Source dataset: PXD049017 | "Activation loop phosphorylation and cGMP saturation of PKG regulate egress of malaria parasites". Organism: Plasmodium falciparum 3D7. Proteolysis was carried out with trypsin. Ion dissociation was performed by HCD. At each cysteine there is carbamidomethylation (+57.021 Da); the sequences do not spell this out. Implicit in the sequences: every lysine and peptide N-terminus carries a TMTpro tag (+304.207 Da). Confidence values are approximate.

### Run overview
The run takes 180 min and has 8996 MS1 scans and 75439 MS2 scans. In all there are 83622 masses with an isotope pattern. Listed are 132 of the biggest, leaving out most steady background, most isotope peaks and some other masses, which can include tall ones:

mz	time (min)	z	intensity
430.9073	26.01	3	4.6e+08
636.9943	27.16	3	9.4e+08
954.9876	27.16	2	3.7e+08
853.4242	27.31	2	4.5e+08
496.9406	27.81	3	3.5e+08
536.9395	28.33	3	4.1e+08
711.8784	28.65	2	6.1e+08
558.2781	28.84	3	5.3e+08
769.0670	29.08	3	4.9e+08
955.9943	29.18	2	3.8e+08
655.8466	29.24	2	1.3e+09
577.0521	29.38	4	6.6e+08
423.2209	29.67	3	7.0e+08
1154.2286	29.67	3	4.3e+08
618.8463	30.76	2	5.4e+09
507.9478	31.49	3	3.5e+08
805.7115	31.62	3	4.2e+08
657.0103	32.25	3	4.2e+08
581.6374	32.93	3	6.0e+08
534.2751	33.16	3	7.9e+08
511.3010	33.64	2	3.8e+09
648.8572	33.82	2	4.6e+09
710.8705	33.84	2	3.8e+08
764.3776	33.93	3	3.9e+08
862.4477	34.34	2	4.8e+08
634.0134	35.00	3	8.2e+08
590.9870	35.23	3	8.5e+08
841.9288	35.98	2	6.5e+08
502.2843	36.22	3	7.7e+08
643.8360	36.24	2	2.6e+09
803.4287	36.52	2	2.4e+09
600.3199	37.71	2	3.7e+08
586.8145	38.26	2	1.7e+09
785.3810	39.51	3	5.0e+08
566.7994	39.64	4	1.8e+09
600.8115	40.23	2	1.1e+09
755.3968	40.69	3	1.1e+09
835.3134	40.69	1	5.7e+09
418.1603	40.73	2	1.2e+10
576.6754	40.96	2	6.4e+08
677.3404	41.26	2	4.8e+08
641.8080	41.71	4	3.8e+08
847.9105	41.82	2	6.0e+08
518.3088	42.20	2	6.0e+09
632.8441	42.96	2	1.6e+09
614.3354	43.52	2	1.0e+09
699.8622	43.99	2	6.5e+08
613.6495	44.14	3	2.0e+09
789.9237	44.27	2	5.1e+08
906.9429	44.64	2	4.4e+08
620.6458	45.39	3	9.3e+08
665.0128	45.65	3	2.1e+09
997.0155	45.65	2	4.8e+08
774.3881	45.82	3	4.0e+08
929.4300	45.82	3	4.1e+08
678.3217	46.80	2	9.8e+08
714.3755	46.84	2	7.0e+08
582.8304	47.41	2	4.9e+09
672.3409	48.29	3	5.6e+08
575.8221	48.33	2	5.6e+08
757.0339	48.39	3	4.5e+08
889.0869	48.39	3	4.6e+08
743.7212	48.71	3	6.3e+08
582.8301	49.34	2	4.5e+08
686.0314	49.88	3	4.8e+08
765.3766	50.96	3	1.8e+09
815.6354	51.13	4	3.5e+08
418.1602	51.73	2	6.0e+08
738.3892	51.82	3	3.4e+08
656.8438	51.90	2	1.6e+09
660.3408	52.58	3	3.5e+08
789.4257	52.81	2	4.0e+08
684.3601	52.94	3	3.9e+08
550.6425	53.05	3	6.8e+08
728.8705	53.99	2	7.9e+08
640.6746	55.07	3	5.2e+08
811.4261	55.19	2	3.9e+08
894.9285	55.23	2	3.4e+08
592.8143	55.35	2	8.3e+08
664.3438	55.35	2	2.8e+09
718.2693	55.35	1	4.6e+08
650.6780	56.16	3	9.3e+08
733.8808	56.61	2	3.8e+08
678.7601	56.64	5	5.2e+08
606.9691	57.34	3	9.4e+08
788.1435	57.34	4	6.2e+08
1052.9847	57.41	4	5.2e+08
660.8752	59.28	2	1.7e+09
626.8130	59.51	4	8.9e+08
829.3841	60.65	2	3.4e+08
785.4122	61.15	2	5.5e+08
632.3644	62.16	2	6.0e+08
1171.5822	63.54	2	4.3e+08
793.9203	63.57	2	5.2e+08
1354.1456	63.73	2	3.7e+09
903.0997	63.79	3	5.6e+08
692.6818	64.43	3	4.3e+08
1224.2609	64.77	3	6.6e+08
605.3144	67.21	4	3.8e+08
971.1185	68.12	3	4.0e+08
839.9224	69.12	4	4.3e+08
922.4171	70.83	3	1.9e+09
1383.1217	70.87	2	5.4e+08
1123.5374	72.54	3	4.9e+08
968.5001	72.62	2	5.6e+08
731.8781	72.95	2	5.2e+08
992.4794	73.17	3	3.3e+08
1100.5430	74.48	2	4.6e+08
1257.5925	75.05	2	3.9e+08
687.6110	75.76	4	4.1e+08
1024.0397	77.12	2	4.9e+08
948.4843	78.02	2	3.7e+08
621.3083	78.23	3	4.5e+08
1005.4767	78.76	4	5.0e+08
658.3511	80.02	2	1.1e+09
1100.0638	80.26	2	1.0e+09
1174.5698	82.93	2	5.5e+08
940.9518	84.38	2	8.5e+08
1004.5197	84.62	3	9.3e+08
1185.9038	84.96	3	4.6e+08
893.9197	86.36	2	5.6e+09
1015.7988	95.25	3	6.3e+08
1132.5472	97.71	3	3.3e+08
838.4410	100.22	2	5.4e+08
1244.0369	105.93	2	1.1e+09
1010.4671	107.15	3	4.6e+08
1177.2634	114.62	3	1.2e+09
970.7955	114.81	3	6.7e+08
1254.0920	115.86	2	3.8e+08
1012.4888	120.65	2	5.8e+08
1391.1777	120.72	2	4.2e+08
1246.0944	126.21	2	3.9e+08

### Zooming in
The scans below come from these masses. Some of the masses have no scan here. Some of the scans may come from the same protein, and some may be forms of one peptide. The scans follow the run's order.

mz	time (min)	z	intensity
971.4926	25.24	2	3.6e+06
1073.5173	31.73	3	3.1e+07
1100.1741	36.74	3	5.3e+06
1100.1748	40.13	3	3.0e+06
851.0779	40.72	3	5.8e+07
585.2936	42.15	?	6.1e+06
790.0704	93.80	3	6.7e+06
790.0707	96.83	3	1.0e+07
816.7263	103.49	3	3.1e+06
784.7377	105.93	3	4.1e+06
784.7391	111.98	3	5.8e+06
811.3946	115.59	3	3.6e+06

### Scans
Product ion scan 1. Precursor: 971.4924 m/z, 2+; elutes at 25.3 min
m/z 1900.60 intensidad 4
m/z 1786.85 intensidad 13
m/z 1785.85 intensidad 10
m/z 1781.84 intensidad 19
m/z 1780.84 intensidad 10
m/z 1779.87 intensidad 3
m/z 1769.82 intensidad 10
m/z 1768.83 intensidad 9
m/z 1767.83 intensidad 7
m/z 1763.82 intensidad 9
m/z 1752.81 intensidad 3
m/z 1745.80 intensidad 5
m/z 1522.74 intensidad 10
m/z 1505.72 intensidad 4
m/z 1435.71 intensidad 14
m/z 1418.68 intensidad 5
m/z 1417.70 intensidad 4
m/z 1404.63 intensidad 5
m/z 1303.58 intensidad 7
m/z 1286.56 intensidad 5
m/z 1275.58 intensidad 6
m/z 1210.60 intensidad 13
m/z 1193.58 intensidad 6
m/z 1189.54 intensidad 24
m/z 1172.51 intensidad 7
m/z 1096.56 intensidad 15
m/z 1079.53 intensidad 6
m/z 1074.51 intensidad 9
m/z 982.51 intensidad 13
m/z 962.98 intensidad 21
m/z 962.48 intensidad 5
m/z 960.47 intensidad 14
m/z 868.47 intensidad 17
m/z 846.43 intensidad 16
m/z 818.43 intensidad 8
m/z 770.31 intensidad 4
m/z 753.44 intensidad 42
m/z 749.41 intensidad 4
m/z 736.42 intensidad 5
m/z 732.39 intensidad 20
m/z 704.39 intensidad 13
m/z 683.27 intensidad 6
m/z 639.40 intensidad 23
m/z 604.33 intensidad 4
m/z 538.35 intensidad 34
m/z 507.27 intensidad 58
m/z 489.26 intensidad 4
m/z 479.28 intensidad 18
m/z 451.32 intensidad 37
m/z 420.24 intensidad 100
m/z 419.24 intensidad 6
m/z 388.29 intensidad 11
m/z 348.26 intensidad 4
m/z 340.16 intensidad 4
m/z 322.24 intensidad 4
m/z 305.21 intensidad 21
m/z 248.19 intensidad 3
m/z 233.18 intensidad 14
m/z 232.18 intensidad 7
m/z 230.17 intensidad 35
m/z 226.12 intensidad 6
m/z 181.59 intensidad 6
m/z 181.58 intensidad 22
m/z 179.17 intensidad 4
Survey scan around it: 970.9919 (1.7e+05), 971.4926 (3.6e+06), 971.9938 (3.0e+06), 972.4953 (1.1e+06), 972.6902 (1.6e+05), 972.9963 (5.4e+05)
Proposed peptide: DSPQNNNDNTSK
Confidence: 99%
Source protein: SNF2 helicase, putative (PF3D7_0624600, C6KT82)
Labelled peaks:
226.12	internal PQ
305.21	intact tag
340.16	internal PQN
420.24	b1
451.32	y1
479.28	a2
489.26	b2-H2O
507.27	b2
538.35	y2
604.33	b3
639.40	y3
683.27	internal PQNNND
704.39	a4
732.39	b4
736.42	y4-NH3
753.44	y4
818.43	a5
846.43	b5
868.47	y5
960.47	b6
962.48	prec-H2O^2+
962.98	prec-NH3^2+
982.51	y6
1074.51	b7
1079.53	y7-NH3
1096.56	y7
1172.51	b8-NH3
1189.54	b8
1193.58	y8-NH3
1210.60	y8
1286.56	b9-NH3
1303.58	b9
1404.63	b10
1417.70	y10-H2O
1418.68	y10-NH3
1435.71	y10
1505.72	y11-NH3
1522.74	y11

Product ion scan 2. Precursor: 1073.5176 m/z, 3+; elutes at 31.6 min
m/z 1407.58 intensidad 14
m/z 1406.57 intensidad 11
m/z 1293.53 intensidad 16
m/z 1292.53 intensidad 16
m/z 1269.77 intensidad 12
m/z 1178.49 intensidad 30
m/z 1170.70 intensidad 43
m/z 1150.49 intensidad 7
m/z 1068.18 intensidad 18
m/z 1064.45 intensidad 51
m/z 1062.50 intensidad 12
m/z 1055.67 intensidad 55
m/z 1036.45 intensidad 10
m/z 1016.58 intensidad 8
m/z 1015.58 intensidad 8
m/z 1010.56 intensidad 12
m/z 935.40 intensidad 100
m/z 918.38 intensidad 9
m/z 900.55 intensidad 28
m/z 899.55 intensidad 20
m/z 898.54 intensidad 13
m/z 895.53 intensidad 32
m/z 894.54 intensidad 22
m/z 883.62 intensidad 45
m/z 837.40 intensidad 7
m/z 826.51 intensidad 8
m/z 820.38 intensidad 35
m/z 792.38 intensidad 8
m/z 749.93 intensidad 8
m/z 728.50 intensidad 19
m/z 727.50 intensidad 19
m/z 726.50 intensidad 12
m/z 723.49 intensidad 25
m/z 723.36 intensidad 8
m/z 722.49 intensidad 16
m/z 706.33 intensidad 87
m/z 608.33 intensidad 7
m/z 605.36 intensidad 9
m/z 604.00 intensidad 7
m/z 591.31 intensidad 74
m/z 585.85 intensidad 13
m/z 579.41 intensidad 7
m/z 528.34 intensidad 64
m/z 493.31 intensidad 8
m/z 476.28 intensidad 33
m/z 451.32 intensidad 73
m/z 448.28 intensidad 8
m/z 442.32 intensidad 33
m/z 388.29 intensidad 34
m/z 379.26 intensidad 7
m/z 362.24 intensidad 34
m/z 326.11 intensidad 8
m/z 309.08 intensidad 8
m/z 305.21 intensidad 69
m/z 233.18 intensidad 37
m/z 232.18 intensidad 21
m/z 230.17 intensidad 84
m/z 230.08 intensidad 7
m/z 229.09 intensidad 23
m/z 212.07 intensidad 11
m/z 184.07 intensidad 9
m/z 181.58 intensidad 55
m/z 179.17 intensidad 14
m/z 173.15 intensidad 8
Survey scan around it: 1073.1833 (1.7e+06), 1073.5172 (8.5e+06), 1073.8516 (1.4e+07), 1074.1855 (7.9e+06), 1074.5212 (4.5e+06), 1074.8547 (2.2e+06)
Proposed peptide: GNDDNDENNNNSNNNVDGDKK
Confidence: 99%
Source protein: SNF2 helicase, putative (PF3D7_0624600, C6KT82)
Labelled peaks:
229.09	internal NN
230.08	internal ND
305.21	intact tag
362.24	b1
442.32	y2^2+
448.28	a2
451.32	y1
476.28	b2
528.34	y4^2+
585.85	y5^2+
591.31	b3
605.36	internal GDK
706.33	b4
792.38	a5
820.38	b5
883.62	y2
918.38	b6-NH3
935.40	b6
1036.45	a7
1055.67	y4
1064.45	b7
1150.49	a8
1170.70	y5
1178.49	b8
1269.77	y6
1292.53	b9
1293.53	b9 isotope
1406.57	b10
1407.58	b10 isotope

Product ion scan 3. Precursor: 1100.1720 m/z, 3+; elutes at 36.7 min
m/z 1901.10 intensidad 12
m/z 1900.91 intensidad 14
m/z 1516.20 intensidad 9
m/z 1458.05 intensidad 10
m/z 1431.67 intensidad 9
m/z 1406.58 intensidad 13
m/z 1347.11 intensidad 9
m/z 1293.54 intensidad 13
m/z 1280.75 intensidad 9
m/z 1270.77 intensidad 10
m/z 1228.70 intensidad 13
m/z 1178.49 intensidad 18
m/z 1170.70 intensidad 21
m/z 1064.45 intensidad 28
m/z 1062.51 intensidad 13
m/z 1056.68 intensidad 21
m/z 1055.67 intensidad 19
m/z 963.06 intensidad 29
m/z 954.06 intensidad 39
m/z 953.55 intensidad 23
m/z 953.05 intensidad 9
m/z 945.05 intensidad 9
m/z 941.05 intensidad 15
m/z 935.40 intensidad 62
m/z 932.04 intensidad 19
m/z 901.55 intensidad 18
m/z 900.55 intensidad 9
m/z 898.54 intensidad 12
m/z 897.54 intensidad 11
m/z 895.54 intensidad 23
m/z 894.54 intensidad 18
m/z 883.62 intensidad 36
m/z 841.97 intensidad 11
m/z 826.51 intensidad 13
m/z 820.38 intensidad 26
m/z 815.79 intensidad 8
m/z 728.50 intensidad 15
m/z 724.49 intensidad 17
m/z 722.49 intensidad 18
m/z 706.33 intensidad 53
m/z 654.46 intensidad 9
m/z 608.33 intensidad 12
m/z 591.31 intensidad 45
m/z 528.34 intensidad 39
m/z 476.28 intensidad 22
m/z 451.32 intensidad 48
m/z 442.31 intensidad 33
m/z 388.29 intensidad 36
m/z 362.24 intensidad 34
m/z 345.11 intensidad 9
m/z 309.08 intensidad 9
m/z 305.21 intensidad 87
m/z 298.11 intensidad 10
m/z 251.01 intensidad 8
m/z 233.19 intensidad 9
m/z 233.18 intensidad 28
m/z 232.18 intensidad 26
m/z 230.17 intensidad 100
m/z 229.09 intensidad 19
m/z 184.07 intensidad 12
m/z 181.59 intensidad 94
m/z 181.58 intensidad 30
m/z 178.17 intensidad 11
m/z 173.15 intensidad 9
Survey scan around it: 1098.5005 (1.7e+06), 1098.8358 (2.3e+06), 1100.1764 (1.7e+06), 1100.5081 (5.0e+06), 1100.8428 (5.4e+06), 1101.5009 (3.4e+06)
Relative to scan 2, the neutral mass is about 79.96 Da heavier. Shared peaks include scan 2's b8, b10, y1, y2, y2^2+, y4, y4^2+ and y5.
Proposed peptide: GNDDNDENNNNS(ph)NNNVDGDKK
Confidence: 99%
Source protein: SNF2 helicase, putative (PF3D7_0624600, C6KT82)
Labelled peaks:
305.21	intact tag
345.11	internal NDD
362.24	b1
442.31	y2^2+
451.32	y1
476.28	b2
528.34	y4^2+
591.31	b3
706.33	b4
820.38	b5
883.62	y2
935.40	b6
1055.67	y4
1056.68	y4 isotope
1064.45	b7
1170.70	y5
1178.49	b8
1406.58	b10

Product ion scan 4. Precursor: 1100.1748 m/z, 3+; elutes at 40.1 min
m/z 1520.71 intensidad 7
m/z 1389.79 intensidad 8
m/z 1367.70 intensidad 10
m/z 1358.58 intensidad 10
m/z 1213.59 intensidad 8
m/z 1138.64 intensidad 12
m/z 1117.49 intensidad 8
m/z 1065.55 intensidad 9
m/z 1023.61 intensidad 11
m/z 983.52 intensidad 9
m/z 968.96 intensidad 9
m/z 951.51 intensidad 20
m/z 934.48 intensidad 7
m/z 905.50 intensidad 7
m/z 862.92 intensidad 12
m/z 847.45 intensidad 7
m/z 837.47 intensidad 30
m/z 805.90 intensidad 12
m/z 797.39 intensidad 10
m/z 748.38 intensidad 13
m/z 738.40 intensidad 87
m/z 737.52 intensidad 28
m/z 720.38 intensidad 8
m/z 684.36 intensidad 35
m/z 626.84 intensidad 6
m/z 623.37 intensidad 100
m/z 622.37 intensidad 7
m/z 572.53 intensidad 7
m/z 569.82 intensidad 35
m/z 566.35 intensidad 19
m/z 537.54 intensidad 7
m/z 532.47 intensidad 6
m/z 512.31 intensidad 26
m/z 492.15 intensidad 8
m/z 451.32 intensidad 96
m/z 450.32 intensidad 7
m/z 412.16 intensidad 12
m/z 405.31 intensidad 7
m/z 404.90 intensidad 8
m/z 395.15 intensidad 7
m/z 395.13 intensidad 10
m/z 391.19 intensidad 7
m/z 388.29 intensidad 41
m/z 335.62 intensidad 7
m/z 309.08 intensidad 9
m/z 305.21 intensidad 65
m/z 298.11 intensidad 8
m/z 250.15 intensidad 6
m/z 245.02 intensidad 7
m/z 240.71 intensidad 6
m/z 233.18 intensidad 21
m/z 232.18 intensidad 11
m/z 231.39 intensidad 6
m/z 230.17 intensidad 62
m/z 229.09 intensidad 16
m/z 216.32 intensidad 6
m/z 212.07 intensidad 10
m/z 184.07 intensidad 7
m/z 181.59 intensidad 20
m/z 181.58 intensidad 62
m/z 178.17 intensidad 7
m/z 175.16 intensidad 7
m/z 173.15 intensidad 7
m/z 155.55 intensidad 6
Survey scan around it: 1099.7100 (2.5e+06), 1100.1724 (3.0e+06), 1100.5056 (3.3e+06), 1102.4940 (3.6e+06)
Proposed peptide: KGNDDNDENNNNS(ph)NNNVDGDK
Confidence: 99%
Source protein: SNF2 helicase, putative (PF3D7_0624600, C6KT82)
Labelled peaks:
229.09	internal NN
305.21	intact tag
451.32	y1
512.31	b4^2+
566.35	y2
569.82	b5^2+
623.37	y3
626.84	b6^2+
684.36	b7^2+
720.38	y4-H2O
737.52	b1
738.40	y4
797.39	b9-NH3^2+
805.90	b9^2+
837.47	y5
862.92	b10^2+
934.48	y6-NH3
951.51	y6
1023.61	b4
1065.55	y7
1117.49	b14^2+
1138.64	b5
1358.58	b19-NH3^2+
1367.70	b7

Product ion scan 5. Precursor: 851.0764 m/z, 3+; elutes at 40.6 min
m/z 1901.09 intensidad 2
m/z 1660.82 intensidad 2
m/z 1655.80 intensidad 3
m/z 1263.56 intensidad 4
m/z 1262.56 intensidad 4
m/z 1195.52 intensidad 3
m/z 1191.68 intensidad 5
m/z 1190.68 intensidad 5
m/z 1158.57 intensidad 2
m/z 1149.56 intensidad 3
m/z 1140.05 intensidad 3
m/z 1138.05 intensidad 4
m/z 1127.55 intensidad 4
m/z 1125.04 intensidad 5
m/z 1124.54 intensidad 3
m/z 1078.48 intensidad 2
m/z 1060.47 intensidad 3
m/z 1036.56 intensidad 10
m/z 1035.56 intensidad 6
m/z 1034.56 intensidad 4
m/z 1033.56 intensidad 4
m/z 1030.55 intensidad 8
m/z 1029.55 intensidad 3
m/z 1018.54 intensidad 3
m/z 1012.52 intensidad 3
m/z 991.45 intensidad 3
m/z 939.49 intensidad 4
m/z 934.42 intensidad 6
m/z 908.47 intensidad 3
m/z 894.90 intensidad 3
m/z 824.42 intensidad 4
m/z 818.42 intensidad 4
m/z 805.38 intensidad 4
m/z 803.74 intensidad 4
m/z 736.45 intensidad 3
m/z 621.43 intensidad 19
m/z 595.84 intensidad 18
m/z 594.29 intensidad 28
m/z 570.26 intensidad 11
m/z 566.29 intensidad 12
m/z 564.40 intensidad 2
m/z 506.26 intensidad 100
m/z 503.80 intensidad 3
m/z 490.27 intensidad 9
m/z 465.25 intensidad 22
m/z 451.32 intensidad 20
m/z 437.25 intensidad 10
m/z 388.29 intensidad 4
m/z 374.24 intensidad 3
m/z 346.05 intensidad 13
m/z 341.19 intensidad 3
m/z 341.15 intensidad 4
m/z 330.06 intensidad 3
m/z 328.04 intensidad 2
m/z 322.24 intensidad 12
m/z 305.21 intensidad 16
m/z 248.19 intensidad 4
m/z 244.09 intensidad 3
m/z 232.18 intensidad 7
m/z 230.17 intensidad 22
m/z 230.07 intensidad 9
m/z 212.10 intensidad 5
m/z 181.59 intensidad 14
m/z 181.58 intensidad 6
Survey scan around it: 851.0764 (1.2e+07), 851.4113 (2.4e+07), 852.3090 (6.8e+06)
Proposed peptide: CEPNEGSTT(ph)PSRNDGIK at M+1
Confidence: 80%
Competing matches: CEPNEGST(ph)TPSRNDGIK at M+1 15%; CEPNEGS(ph)TTPSRNDGIK at M+1 5%
Same sequence; the site is what is uncertain.
Source protein: SNF2 helicase, putative (PF3D7_0624600, C6KT82)
Labelled peaks (top candidate):
305.21	intact tag
341.15	internal EPN
341.19	internal PSR
437.25	a1
451.32	y1
465.25	b1
503.80	y6^2+
564.40	y2
566.29	a2
570.26	internal PSRND
594.29	b2
595.84	y8^2+
621.43	y3
736.45	y4
805.38	b4
934.42	b5
991.45	b6
1060.47	b7-H2O
1078.48	b7
1190.68	y8
1191.68	y8 isotope
1262.56	b9-H3PO4
1263.56	b9-H3PO4 isotope

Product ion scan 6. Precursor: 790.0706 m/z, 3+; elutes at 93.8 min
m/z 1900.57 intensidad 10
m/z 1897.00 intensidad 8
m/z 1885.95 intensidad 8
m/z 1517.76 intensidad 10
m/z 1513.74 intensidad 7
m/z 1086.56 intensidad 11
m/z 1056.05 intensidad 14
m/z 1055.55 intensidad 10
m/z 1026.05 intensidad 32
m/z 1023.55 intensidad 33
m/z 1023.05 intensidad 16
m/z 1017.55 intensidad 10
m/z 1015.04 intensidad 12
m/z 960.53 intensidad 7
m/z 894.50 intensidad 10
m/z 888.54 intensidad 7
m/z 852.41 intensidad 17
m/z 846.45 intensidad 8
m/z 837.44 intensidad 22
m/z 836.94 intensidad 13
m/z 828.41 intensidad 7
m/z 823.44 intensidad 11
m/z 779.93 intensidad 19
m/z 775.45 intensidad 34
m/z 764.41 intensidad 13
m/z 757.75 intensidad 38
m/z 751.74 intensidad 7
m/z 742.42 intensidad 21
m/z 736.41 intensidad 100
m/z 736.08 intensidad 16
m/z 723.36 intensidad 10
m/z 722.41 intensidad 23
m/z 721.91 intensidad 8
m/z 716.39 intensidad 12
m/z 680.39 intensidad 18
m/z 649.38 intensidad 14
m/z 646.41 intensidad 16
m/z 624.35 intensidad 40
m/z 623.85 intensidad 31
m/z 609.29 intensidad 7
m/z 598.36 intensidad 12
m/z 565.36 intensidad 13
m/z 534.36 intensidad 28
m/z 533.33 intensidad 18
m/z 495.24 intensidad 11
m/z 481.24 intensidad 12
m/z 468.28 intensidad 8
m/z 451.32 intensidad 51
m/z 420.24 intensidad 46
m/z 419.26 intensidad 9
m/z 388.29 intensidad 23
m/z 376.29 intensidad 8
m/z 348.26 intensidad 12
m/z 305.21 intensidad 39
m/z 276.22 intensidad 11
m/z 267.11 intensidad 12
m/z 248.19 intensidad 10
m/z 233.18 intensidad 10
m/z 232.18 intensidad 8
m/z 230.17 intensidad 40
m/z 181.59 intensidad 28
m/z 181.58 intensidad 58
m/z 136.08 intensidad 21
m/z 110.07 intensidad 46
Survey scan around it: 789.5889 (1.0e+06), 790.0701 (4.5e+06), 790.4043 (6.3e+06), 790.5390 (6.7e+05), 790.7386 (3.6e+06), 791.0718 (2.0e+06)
Proposed peptide: DIIEIRSDLT(ph)DDM(ox)K
Confidence: 99%
Source protein: SNF2 helicase, putative (PF3D7_0624600, C6KT82)
Labelled peaks:
305.21	intact tag
420.24	b1
451.32	y1
533.33	b2
534.36	y2-CH4SO
598.36	y2
623.85	b8^2+
624.35	b8^2+ isotope
646.41	b3
649.38	y3-CH4SO
680.39	b9^2+
721.91	b10-H3PO4^2+
764.41	y4-CH4SO
775.45	b4
828.41	y4
836.94	b12-H3PO4^2+
837.44	b12-H3PO4^2+ isotope
888.54	b5

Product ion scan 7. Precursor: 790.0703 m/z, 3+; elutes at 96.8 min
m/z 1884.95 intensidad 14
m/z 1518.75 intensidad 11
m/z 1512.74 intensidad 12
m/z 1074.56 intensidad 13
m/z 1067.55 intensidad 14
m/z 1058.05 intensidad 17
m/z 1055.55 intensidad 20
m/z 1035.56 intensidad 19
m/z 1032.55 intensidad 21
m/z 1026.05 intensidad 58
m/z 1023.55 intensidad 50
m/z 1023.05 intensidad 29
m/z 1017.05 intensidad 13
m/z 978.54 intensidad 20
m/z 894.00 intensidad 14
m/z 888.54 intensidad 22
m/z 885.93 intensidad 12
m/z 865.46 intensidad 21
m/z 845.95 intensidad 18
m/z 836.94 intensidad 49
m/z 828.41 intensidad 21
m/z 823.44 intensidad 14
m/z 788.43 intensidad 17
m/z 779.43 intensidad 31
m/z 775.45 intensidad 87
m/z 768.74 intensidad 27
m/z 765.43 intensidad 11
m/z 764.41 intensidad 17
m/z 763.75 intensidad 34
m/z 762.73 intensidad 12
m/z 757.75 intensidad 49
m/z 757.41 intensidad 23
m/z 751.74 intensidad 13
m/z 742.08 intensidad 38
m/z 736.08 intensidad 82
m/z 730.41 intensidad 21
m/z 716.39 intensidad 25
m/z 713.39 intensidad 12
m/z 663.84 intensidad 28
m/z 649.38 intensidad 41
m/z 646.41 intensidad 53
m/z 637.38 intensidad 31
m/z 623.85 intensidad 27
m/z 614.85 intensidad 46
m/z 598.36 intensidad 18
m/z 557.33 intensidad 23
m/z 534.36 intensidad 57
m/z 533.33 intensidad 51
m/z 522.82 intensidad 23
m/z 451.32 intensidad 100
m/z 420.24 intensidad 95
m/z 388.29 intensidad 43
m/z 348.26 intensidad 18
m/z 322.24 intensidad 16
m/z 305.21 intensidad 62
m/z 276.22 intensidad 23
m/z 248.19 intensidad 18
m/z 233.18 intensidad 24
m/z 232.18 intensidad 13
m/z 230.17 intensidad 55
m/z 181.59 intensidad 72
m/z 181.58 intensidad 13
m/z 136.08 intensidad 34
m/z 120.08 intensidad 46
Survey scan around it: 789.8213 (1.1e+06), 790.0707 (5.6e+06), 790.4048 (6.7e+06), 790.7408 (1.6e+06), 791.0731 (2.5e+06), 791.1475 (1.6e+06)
Same precursor as scan 6, but 3 min later. A modification may sit on another residue here, which would move the fragments between the two sites. Recurring here: that scan's b1, b2, b3, b4, b5, y1, y2 and y4.
Proposed peptide: DIIEIRS(ph)DLTDDM(ox)K
Confidence: 98%
Source protein: SNF2 helicase, putative (PF3D7_0624600, C6KT82)
Labelled peaks:
305.21	intact tag
420.24	b1
451.32	y1
522.82	b6^2+
533.33	b2
534.36	y2-CH4SO
557.33	b7-H3PO4^2+
598.36	y2
614.85	b8-H3PO4^2+
646.41	b3
649.38	y3-CH4SO
663.84	b8^2+
713.39	y3
757.41	prec-H3PO4^3+
757.75	prec-H3PO4^3+ isotope
764.41	y4-CH4SO
768.74	prec-CH4SO^3+
775.45	b4
779.43	b11-H3PO4^2+
828.41	y4
836.94	b12-H3PO4^2+
865.46	y5-CH4SO
885.93	b12^2+
888.54	b5
978.54	y6-CH4SO

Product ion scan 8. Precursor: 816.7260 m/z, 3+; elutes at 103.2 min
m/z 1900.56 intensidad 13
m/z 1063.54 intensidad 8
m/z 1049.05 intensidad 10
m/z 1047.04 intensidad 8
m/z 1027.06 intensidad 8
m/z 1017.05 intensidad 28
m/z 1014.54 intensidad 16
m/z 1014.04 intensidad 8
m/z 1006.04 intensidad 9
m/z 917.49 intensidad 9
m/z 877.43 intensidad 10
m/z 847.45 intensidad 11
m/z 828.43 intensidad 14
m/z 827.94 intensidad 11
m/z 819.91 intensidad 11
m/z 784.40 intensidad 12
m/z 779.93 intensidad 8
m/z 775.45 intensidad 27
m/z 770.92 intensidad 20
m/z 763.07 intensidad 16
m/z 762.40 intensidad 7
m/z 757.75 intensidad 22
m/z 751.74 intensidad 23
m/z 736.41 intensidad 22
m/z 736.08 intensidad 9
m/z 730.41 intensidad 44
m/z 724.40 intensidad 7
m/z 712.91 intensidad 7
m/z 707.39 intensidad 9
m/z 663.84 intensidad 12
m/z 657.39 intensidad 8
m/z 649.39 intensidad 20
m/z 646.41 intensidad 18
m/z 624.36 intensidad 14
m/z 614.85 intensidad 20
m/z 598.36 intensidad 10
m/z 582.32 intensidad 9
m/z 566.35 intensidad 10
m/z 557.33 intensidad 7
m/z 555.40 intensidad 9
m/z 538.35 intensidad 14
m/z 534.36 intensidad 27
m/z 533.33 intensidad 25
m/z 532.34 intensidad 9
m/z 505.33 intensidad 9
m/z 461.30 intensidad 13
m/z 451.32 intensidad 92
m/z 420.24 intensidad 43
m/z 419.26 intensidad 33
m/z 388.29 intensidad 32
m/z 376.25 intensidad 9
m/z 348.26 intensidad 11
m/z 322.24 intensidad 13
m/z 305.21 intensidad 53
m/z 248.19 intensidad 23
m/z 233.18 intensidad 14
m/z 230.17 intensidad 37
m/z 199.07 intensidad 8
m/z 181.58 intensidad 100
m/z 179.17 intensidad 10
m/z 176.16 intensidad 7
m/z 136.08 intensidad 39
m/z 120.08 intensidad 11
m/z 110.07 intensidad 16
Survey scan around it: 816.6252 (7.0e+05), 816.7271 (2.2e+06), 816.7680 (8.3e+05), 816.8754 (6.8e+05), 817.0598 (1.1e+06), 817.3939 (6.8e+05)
Compared with scan 6, the neutral mass is about 79.97 Da heavier. The peaks in common include scan 6's b1, b2, b3, b4, y1 and y2. Shifted by that mass, divided by the ion's charge: scan 6's b8^2+ to 663.84.
Proposed peptide: DIIEIRS(ph)DLT(ph)DDM(ox)K
Confidence: 99%
Source protein: SNF2 helicase, putative (PF3D7_0624600, C6KT82)
Labelled peaks:
305.21	intact tag
420.24	b1
451.32	y1
505.33	a2
533.33	b2
534.36	y2-CH4SO
557.33	b7-H3PO4^2+
598.36	y2
614.85	b8-H3PO4^2+
646.41	b3
649.39	y3-CH4SO
663.84	b8^2+
775.45	b4

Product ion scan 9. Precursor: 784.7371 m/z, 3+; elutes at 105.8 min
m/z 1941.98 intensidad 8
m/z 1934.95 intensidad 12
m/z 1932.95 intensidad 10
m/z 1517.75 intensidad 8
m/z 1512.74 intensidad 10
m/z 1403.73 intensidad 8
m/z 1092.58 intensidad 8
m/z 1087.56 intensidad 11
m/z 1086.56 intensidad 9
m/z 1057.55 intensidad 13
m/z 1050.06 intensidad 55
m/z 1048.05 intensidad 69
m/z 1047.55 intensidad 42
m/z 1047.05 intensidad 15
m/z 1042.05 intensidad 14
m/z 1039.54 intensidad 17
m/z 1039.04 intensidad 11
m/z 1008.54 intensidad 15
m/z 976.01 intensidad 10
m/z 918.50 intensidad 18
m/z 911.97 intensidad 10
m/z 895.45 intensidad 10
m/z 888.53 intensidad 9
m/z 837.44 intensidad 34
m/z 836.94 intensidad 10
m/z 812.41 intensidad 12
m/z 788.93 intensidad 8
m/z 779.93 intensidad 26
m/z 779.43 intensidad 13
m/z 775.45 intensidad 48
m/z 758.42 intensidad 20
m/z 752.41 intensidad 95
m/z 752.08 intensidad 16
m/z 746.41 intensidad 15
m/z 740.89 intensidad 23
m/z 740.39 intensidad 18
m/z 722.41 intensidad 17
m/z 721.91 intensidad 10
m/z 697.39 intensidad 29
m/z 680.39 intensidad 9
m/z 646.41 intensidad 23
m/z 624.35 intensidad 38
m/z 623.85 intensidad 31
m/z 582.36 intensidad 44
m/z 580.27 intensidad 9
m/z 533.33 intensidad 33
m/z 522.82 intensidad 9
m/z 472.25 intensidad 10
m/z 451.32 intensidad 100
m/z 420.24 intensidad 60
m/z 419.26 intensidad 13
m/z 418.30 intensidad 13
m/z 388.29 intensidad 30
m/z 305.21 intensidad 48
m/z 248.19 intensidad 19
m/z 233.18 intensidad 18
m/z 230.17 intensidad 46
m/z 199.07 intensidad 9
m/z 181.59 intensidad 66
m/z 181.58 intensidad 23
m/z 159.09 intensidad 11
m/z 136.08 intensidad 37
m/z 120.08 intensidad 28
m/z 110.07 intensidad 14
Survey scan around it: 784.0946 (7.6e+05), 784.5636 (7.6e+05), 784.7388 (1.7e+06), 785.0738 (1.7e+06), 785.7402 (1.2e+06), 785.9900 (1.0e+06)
Relative to scan 7, this peptide measures about 16.00 Da lighter. Recurring here: scan 7's b1, b2, b3, b4, b5, b6^2+ and y1. Moved by the same mass: scan 7's y2 to 582.36, y3 to 697.39, y4 to 812.41.
Proposed peptide: DIIEIRSDLT(ph)DDMK
Confidence: 99%
Source protein: SNF2 helicase, putative (PF3D7_0624600, C6KT82)
Labelled peaks:
305.21	intact tag
420.24	b1
451.32	y1
472.25	internal IRSD
522.82	b6^2+
533.33	b2
582.36	y2
623.85	b8^2+
624.35	b8^2+ isotope
646.41	b3
680.39	b9^2+
697.39	y3
721.91	b10-H3PO4^2+
722.41	b10-H3PO4^2+ isotope
740.39	y10-H3PO4^2+
740.89	y10-H3PO4^2+ isotope
752.08	prec-H3PO4^3+
775.45	b4
779.43	b11-H3PO4^2+
812.41	y4
836.94	b12-H3PO4^2+
888.53	b5
895.45	y5-H3PO4
1008.54	y6-H3PO4
1932.95	y13

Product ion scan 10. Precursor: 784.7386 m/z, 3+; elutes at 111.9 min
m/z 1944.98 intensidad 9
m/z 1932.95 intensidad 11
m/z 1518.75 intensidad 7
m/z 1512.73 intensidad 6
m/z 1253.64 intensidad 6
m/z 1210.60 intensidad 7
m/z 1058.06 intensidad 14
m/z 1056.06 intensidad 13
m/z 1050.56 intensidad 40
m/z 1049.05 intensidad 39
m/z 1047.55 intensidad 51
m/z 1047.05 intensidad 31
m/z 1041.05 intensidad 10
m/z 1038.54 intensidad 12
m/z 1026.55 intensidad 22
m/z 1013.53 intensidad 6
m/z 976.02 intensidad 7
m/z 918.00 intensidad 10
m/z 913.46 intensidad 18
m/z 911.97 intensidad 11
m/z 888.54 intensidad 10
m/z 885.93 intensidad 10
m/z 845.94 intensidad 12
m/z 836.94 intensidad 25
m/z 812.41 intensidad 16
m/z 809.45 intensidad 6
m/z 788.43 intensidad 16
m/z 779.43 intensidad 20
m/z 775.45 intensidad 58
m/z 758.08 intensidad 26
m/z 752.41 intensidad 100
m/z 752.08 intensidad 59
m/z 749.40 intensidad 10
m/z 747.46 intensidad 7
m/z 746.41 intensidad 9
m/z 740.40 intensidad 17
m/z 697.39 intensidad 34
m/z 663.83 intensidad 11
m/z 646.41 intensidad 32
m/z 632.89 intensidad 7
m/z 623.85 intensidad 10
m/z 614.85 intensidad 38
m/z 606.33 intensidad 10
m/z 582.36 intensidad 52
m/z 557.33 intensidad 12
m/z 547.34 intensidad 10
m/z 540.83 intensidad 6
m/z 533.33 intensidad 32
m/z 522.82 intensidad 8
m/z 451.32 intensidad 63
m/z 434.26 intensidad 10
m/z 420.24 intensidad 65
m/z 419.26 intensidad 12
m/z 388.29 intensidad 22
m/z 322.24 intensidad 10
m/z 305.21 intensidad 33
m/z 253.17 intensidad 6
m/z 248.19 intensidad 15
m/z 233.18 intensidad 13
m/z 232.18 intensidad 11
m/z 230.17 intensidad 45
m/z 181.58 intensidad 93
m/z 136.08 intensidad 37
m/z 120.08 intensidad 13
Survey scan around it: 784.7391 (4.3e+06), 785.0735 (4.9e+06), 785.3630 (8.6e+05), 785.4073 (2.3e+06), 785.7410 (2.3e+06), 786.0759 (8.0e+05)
Same precursor as scan 9, but 6 min later. A modification may sit on another residue here, which would move the fragments between the two sites. Shared peaks include that scan's b4, b5, b6^2+, y1, y2, y3, y4 and y13.
Proposed peptide: DIIEIRS(ph)DLTDDMK
Confidence: 99%
Source protein: SNF2 helicase, putative (PF3D7_0624600, C6KT82)
Labelled peaks:
305.21	intact tag
420.24	b1
451.32	y1
522.82	b6^2+
533.33	b2
557.33	b7-H3PO4^2+
582.36	y2
614.85	b8-H3PO4^2+
646.41	b3
663.83	b8^2+
697.39	y3
740.40	y10-H3PO4^2+
747.46	a4
752.08	prec-H3PO4^3+
752.41	prec-H3PO4^3+ isotope
775.45	b4
779.43	b11-H3PO4^2+
812.41	y4
836.94	b12-H3PO4^2+
885.93	b12^2+
888.54	b5
913.46	y5
918.00	y13-H3PO4^2+
1026.55	y6
1210.60	y8-H3PO4
1932.95	y13

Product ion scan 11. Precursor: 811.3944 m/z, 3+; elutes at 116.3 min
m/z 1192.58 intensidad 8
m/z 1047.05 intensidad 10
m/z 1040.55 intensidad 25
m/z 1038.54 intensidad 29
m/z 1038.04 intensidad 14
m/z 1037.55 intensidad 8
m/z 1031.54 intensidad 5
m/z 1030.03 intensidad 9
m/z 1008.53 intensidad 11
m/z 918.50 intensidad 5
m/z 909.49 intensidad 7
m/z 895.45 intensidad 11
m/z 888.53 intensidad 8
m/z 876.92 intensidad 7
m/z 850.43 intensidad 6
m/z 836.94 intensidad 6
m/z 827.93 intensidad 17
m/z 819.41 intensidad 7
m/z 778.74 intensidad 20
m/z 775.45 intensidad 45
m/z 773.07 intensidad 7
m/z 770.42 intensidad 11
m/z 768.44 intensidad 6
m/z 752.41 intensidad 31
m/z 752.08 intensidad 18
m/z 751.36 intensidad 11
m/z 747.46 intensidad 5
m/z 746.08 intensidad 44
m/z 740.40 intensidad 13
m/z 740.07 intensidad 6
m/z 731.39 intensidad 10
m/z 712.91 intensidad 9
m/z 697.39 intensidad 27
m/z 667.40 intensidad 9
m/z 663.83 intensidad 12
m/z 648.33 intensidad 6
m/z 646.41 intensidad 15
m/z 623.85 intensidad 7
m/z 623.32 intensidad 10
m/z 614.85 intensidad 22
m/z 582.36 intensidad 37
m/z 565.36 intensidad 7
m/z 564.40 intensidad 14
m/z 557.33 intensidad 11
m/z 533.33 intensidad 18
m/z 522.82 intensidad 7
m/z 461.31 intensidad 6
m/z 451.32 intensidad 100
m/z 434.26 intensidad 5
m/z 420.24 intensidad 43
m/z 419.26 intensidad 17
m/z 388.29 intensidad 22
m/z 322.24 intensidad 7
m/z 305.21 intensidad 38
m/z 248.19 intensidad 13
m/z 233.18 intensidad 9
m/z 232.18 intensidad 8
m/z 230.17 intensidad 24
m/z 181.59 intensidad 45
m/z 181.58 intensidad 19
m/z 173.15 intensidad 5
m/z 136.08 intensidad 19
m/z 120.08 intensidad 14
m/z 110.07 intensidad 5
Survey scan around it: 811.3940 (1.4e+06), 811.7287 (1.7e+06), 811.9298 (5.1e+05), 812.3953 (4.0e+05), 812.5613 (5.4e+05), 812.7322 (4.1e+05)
Against scan 10, the neutral mass is about 79.97 Da heavier. Shared peaks include scan 10's b3, b4, b5, b6^2+, b8^2+, y1, y2 and y3.
Proposed peptide: DIIEIRS(ph)DLT(ph)DDMK
Confidence: 99%
Source protein: SNF2 helicase, putative (PF3D7_0624600, C6KT82)
Labelled peaks:
305.21	intact tag
420.24	b1
451.32	y1
522.82	b6^2+
533.33	b2
557.33	b7-H3PO4^2+
582.36	y2
614.85	b8-H3PO4^2+
646.41	b3
663.83	b8^2+
697.39	y3
747.46	a4
775.45	b4
778.74	prec-H3PO4^3+
819.41	b11-H3PO4^2+
876.92	b12-H3PO4^2+
888.53	b5
895.45	y5-H3PO4
1008.53	y6-H3PO4

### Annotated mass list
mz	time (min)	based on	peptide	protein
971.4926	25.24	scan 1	DSPQNNNDNTSK	SNF2 helicase, putative (C6KT82)
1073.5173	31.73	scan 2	GNDDNDENNNNSNNNVDGDKK	SNF2 helicase, putative (C6KT82)
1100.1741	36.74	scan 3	GNDDNDENNNNS(ph)NNNVDGDKK	SNF2 helicase, putative (C6KT82)
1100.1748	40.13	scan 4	KGNDDNDENNNNS(ph)NNNVDGDK	SNF2 helicase, putative (C6KT82)
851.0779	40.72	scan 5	CEPNEGSTT(ph)PSRNDGIK at M+1 (site uncertain)	SNF2 helicase, putative (C6KT82)
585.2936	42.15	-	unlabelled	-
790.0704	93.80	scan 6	DIIEIRSDLT(ph)DDM(ox)K	SNF2 helicase, putative (C6KT82)
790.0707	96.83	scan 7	DIIEIRS(ph)DLTDDM(ox)K	SNF2 helicase, putative (C6KT82)
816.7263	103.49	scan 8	DIIEIRS(ph)DLT(ph)DDM(ox)K	SNF2 helicase, putative (C6KT82)
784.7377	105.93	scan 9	DIIEIRSDLT(ph)DDMK	SNF2 helicase, putative (C6KT82)
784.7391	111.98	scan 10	DIIEIRS(ph)DLTDDMK	SNF2 helicase, putative (C6KT82)
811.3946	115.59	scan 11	DIIEIRS(ph)DLT(ph)DDMK	SNF2 helicase, putative (C6KT82)

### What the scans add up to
- Scans 1, 2, 3, 4, 5, 6, 7, 8, 9, 10 and 11: 5 peptides of SNF2 helicase, putative (PF3D7_0624600, C6KT82). These scans cover residues 1799-1815, 1925-1936, 2109-2122 and 2151-2172 of its 2719 residues.